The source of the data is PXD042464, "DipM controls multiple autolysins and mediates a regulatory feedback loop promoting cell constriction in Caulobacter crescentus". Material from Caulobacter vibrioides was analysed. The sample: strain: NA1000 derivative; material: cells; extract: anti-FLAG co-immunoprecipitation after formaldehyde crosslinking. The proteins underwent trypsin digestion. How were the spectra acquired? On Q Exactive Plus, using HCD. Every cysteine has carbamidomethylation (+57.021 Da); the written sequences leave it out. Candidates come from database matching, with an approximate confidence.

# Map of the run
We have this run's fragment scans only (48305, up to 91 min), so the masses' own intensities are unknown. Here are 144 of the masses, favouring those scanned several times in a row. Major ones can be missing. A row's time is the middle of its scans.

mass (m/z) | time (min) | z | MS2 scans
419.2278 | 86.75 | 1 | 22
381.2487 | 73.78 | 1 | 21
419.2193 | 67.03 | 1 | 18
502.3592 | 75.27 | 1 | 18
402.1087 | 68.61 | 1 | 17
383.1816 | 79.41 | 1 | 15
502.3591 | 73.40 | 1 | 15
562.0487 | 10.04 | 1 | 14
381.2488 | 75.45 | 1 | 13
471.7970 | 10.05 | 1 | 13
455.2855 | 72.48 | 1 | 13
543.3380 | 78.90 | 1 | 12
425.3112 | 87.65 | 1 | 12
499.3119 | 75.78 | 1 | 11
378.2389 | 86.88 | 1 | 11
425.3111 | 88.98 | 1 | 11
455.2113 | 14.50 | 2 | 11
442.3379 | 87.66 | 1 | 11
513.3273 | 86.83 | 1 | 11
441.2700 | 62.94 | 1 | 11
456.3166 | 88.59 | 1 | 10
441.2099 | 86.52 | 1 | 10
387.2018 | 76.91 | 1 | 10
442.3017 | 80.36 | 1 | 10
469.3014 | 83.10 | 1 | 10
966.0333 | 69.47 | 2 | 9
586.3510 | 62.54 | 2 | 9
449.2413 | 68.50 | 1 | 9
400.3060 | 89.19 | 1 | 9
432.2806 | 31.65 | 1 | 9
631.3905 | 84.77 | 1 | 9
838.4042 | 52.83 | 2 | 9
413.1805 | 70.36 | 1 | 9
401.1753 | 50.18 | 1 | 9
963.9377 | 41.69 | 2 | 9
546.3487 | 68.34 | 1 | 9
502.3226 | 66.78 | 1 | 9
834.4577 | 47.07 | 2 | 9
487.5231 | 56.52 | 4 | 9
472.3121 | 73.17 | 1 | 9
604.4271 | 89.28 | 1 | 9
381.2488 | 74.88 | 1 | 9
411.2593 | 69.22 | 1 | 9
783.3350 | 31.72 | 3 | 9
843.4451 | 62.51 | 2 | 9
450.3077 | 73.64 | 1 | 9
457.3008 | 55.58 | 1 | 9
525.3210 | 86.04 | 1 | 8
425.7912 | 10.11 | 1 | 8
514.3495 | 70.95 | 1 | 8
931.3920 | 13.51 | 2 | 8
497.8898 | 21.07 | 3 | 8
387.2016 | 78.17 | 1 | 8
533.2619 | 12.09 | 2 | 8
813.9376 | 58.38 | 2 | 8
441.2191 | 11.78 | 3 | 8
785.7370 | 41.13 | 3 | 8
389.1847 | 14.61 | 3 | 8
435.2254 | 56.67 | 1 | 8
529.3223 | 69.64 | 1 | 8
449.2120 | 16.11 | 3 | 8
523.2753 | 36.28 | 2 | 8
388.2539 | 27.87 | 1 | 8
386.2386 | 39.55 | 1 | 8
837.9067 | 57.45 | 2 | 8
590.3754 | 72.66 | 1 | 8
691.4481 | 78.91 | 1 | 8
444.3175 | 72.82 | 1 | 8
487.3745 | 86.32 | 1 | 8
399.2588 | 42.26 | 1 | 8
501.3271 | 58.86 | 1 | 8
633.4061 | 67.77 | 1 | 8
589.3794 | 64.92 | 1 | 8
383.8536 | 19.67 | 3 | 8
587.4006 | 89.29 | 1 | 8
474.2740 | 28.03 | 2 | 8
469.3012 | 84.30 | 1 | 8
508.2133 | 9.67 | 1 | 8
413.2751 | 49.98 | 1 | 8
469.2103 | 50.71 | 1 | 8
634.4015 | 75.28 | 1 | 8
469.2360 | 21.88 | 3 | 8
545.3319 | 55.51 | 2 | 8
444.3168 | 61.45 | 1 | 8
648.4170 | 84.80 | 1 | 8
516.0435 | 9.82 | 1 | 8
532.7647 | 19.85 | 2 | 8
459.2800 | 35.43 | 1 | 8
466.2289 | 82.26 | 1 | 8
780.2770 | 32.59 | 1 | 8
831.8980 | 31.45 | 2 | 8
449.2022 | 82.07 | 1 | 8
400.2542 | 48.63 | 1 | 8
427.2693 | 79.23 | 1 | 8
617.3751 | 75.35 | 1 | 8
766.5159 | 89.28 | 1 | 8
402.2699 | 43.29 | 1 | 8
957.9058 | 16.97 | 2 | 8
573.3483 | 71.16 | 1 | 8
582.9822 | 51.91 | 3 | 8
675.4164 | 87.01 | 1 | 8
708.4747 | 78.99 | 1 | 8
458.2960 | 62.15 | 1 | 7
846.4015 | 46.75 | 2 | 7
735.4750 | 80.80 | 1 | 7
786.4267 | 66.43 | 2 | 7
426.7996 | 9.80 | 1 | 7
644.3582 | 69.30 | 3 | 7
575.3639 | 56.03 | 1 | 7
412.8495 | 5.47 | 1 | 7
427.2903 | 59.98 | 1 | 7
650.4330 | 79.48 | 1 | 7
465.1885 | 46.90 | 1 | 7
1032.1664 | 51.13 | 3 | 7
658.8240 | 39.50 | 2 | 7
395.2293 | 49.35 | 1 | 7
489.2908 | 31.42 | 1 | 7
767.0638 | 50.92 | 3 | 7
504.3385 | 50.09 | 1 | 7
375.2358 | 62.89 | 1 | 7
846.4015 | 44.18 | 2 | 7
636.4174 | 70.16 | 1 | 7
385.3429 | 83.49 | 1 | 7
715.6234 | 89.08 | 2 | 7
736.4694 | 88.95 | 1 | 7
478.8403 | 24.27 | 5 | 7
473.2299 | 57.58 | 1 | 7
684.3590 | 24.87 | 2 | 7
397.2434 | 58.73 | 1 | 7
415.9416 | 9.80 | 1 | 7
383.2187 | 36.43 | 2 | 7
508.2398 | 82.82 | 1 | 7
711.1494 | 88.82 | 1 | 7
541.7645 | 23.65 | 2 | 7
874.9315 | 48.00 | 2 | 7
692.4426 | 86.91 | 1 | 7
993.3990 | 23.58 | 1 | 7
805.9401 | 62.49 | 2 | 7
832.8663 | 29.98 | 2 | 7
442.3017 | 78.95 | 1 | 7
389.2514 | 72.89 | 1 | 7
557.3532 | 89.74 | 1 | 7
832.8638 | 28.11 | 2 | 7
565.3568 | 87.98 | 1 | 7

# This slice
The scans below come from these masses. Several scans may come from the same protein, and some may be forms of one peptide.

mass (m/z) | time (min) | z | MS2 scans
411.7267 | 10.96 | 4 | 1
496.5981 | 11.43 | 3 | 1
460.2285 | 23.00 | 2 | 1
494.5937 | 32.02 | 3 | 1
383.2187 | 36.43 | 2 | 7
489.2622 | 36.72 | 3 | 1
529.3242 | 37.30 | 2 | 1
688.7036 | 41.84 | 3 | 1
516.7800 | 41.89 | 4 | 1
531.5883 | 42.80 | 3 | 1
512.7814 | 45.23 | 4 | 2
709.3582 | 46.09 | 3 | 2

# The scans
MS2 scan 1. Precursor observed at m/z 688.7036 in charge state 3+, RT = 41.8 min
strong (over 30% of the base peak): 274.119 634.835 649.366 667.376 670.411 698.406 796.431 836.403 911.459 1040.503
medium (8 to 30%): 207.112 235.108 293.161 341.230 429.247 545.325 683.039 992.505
Putative peptide: ALRPM[Oxidation]LPTKEDFPYTIR
P(correct): 90%
Peaks accounted for: 649.366 = y5, 796.431 = y6, 911.459 = y7, 1040.503 = y8, 341.230 = b3, 293.161 = b5^2, 698.406 = b6, 634.835 = b11^2

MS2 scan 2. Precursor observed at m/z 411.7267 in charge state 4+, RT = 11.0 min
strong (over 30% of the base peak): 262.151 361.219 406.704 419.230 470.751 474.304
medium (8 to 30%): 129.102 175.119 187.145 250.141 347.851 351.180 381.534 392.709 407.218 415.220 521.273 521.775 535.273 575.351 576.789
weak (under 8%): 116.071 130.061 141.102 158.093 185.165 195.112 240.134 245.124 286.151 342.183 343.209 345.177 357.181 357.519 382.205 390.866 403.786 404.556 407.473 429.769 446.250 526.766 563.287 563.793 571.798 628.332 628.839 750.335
Putative peptide: REGRPSEKETLVSR
P(correct): 99%
Peaks accounted for: 175.119 = y1, 262.151 = y2, 361.219 = y3, 474.304 = y4, 575.351 = y5, 286.151 = b2, 250.141 = b4^2, 342.183 = b6^2, 406.704 = b7^2, 470.751 = b8^2, 535.273 = b9^2, 357.181 = b9^3, 390.866 = b10^3, 158.093 = y1-NH3, 245.124 = y2-NH3, 343.209 = y3-H2O, 576.789 = b10-H2O^2, 407.473 = prec-NH3^4, 345.177 = int SEK

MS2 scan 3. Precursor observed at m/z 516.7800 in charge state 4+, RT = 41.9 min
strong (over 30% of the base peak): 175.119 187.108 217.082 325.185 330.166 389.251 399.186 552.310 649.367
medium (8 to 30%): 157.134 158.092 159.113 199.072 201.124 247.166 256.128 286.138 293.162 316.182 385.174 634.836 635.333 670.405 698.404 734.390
The same neutral mass as scan 1, at another charge and at about the same time. Recurring here: scan 1's b5^2, b6, b11^2 and y5.
Putative peptide: ALRPM[Oxidation]LPTKEDFPYTIR
P(correct): 99%
Peaks accounted for: 175.119 = y1, 389.251 = y3, 552.310 = y4, 649.367 = y5, 325.185 = y5^2, 635.333 = y10^2, 293.162 = b5^2, 698.404 = b6, 634.836 = b11^2, 158.092 = y1-NH3, 316.182 = y5-H2O^2, 157.134 = a2, 670.405 = a6

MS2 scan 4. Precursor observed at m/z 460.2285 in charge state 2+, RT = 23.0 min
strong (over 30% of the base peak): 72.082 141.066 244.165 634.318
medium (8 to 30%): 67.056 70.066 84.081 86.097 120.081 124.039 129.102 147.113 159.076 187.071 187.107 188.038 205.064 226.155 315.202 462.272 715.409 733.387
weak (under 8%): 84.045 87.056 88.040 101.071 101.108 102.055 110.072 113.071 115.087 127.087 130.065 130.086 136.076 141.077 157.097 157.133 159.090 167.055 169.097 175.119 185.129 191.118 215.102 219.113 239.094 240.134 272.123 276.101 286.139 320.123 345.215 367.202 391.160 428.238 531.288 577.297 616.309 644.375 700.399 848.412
Putative peptide: ADVGDFAPK
P(correct): 99%
Peaks accounted for: 147.113 = y1, 244.165 = y2, 315.202 = y3, 462.272 = y4, 577.297 = y5, 634.318 = y6, 733.387 = y7, 848.412 = y8, 187.071 = b2, 286.139 = b3, 129.102 = y1-H2O, 130.086 = y1-NH3, 226.155 = y2-H2O, 616.309 = y6-H2O, 159.076 = a2, 157.097 = int VG, 169.097 = int AP, 187.107 = int DV-CO, 191.118 = int FA-CO, 215.102 = int DV, 219.113 = int FA, 272.123 = int DVG, 320.123 = int GDF, 391.160 = int GDFA, 70.066 = immonium P, 72.082 = immonium V, 84.081 = immonium K-NH3, 88.040 = immonium D, 101.108 = immonium K, 120.081 = immonium F

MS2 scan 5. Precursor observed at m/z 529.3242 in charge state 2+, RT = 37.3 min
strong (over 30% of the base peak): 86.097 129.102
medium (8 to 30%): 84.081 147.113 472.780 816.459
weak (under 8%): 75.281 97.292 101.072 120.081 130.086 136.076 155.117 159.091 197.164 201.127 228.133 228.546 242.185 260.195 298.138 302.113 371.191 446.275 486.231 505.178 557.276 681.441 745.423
Putative peptide: IKAAIDWIK
P(correct): 99%
Peaks accounted for: 147.113 = y1, 260.195 = y2, 446.275 = y3, 745.423 = y6, 816.459 = y7, 472.780 = y8^2, 242.185 = b2, 129.102 = y1-H2O, 130.086 = y1-NH3, 302.113 = int DW, 371.191 = int AAID, 486.231 = int AIDW, 84.081 = immonium K-NH3, 86.097 = immonium L/I, 159.091 = immonium W

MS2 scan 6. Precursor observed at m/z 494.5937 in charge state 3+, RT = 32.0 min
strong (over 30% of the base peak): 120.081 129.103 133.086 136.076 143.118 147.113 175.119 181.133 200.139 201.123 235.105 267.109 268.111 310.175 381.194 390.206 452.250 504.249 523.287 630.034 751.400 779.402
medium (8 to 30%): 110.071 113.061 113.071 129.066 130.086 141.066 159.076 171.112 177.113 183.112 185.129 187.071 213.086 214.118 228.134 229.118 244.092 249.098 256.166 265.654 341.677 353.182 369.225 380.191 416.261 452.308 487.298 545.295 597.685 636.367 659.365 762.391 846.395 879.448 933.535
Putative peptide: M[Oxidation]KDLVGADIAAAYK
P(correct): 99%
Peaks accounted for: 147.113 = y1, 310.175 = y2, 452.250 = y4, 523.287 = y5, 636.367 = y6, 751.400 = y7, 879.448 = y9, 504.249 = b4, 846.395 = b8, 129.103 = y1-H2O, 130.086 = y1-NH3, 659.365 = y13-NH3^2, 214.118 = int AAA, 228.134 = int VGA, 244.092 = int GAD, 256.166 = int IAA, 136.076 = immonium Y

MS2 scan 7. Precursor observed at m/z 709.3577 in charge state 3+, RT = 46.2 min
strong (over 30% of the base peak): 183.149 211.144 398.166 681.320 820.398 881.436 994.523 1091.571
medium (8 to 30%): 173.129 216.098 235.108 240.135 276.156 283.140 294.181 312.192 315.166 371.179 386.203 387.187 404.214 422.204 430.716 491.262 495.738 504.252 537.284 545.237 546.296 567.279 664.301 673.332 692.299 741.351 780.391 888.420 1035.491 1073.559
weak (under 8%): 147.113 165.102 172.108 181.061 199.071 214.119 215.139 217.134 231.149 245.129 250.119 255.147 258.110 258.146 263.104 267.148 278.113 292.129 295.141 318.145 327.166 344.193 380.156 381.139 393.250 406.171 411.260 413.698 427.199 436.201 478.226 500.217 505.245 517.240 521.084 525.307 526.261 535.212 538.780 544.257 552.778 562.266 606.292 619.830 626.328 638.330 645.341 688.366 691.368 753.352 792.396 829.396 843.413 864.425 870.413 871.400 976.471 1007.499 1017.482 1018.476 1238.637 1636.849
Putative peptide: SQKPGQDFFPLTVNYQEK
P(correct): 99%
Peaks accounted for: 147.113 = y1, 276.156 = y2, 404.214 = y3, 567.279 = y4, 681.320 = y5, 780.391 = y6, 881.436 = y7, 994.523 = y8, 1091.571 = y9, 546.296 = y9^2, 1238.637 = y10, 619.830 = y10^2, 843.413 = y14^2, 216.098 = b2, 344.193 = b3, 626.328 = b6, 741.351 = b7, 371.179 = b7^2, 888.420 = b8, 1035.491 = b9, 258.146 = y2-H2O, 386.203 = y3-H2O, 387.187 = y3-NH3, 664.301 = y5-NH3, 1073.559 = y9-H2O, 537.284 = y9-H2O^2, 199.071 = b2-NH3, 327.166 = b3-NH3, 870.413 = b8-H2O, 871.400 = b8-NH3, 436.201 = b8-NH3^2, 1017.482 = b9-H2O, 1018.476 = b9-NH3, 1007.499 = a9, 183.149 = int PL-CO, 211.144 = int PL, 214.119 = int VN, 215.139 = int LT, 217.134 = int FP-CO, 235.108 = int DF-CO, 245.129 = int FP, 250.119 = int NY-CO, 258.110 = int QE, 263.104 = int DF, 278.113 = int NY, 283.140 = int PGQ, 292.129 = int YQ, 294.181 = int PLT-H2O, 312.192 = int PLT, 315.166 = int TVN, 398.166 = int PGQD, 406.171 = int NYQ, 411.260 = int PLTV, 505.245 = int VNYQ, 525.307 = int PLTVN, 535.212 = int NYQE, 545.237 = int PGQDF, 688.366 = int PLTVNY

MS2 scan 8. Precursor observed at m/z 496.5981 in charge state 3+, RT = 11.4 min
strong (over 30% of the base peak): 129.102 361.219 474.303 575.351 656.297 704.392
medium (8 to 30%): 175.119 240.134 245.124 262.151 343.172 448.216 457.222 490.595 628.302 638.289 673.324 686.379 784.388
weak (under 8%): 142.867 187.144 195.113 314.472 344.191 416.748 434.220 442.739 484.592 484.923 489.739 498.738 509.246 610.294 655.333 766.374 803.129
Compared with scan 2, the neutral mass is about 156.11 Da lighter. Shared peaks include scan 2's y1, y2, y3, y4 and y5. Moved by the same mass, divided by the ion's charge: that scan's b9^2 to 457.222 (b8^2 here).
Putative peptide: EGRPSEKETLVSR
P(correct): 99%
Peaks accounted for: 175.119 = y1, 262.151 = y2, 361.219 = y3, 474.303 = y4, 575.351 = y5, 704.392 = y6, 416.748 = y7^2, 343.172 = b3, 656.297 = b6, 784.388 = b7, 457.222 = b8^2, 245.124 = y2-NH3, 344.191 = y3-NH3, 686.379 = y6-H2O, 509.246 = b5-H2O, 638.289 = b6-H2O, 448.216 = b8-H2O^2, 498.738 = b9-H2O^2, 628.302 = a6, 490.595 = prec-H2O^3

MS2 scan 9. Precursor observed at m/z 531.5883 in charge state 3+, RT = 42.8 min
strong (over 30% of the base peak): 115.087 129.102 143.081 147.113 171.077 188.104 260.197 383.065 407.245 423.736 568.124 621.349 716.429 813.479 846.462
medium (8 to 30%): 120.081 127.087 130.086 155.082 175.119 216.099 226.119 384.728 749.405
Putative peptide: no peptide assigned

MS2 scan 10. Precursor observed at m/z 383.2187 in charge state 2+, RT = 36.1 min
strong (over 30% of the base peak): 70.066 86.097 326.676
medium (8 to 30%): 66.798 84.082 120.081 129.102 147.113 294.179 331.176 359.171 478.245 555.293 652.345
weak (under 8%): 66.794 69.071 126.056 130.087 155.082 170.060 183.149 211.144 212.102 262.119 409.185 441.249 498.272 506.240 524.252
Putative peptide: IPGGFFK
P(correct): 99%
Peaks accounted for: 147.113 = y1, 294.179 = y2, 441.249 = y3, 498.272 = y4, 555.293 = y5, 652.345 = y6, 326.676 = y6^2, 211.144 = b2, 129.102 = y1-H2O, 130.087 = y1-NH3, 183.149 = a2, 155.082 = int PG, 212.102 = int PGG, 262.119 = int GGF, 359.171 = int PGGF, 409.185 = int GGFF, 506.240 = int PGGFF, 70.066 = immonium P, 84.082 = immonium K-NH3, 86.097 = immonium L/I, 120.081 = immonium F

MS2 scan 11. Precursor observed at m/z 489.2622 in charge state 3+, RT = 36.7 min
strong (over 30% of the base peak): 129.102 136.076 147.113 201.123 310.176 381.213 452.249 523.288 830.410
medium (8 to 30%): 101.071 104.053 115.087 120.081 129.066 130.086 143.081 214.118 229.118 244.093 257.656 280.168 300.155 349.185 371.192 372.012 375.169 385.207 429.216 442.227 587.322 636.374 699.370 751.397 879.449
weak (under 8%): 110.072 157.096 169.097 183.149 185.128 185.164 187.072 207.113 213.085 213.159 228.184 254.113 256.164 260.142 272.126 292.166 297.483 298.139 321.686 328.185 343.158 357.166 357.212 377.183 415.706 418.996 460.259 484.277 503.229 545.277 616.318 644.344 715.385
Compared with scan 6, the neutral mass is about 15.99 Da lighter. The peaks in common include scan 6's y1, y2, y4, y5, y6, y7 and y9. Shifted by that mass: that scan's b8 to 830.410.
Putative peptide: MKDLVGADIAAAYK
P(correct): 99%
Peaks accounted for: 147.113 = y1, 310.176 = y2, 381.213 = y3, 452.249 = y4, 523.288 = y5, 636.374 = y6, 751.397 = y7, 879.449 = y9, 260.142 = b2, 375.169 = b3, 587.322 = b5, 644.344 = b6, 715.385 = b7, 830.410 = b8, 415.706 = b8^2, 129.102 = y1-H2O, 130.086 = y1-NH3, 292.166 = y2-H2O, 349.185 = b7-H2O^2, 101.071 = int GA-CO, 115.087 = int AA-CO, 129.066 = int GA, 143.081 = int AA, 157.096 = int VG, 185.128 = int IA, 185.164 = int LV-CO, 187.072 = int AD, 201.123 = int DL-CO, 213.159 = int LV, 214.118 = int AAA, 229.118 = int DL, 244.093 = int GAD, 256.164 = int IAA, 300.155 = int ADI, 328.185 = int DLV, 343.158 = int VGAD, 357.212 = int KDL, 371.192 = int ADIA, 377.183 = int AAAY, 385.207 = int DLVG, 104.053 = immonium M, 136.076 = immonium Y

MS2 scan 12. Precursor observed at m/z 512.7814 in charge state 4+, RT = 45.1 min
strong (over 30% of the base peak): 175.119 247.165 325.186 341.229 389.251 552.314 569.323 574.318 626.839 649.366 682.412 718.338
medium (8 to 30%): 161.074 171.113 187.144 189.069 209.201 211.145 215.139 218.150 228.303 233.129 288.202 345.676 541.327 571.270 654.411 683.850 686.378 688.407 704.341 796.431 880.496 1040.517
Compared with scan 1, this peptide measures about 15.99 Da lighter. The peaks in common include scan 1's b3, y5 and y6. Moved by the same mass, divided by the ion's charge: that scan's b6 to 682.412, b11^2 to 626.839.
Putative peptide: ALRPMLPTKEDFPYTIR
P(correct): 99%
Peaks accounted for: 175.119 = y1, 288.202 = y2, 389.251 = y3, 552.314 = y4, 649.366 = y5, 325.186 = y5^2, 796.431 = y6, 683.850 = y11^2, 341.229 = b3, 569.323 = b5, 682.412 = b6, 626.839 = b11^2, 541.327 = a5, 654.411 = a6, 187.144 = int TI-CO, 211.145 = int LP, 215.139 = int TI, 571.270 = int PTKED, 718.338 = int PTKEDF

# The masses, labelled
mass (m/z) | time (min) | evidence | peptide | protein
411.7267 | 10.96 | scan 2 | REGRPSEKETLVSR | pnp
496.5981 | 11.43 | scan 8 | EGRPSEKETLVSR | pnp
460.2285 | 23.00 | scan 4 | ADVGDFAPK | pnp
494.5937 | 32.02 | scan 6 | M[Oxidation]KDLVGADIAAAYK | pnp
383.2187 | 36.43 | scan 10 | IPGGFFK | pnp
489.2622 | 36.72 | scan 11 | MKDLVGADIAAAYK | pnp
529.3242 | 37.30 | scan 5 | IKAAIDWIK | pnp
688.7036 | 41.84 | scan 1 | ALRPM[Oxidation]LPTKEDFPYTIR | pnp
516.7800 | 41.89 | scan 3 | ALRPM[Oxidation]LPTKEDFPYTIR | pnp
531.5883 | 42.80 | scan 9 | no label | -
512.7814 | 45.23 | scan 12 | ALRPMLPTKEDFPYTIR | pnp
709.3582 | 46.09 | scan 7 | SQKPGQDFFPLTVNYQEK | pnp

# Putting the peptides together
- Scans 1, 2, 3, 4, 5, 6, 7, 8, 10, 11 and 12: 8 peptides of Polyribonucleotide nucleotidyltransferase (pnp, B8GWZ0). These scans cover residues 49-66, 73-93, 245-258, 412-428, 548-556 and 607-615 of its 712 residues.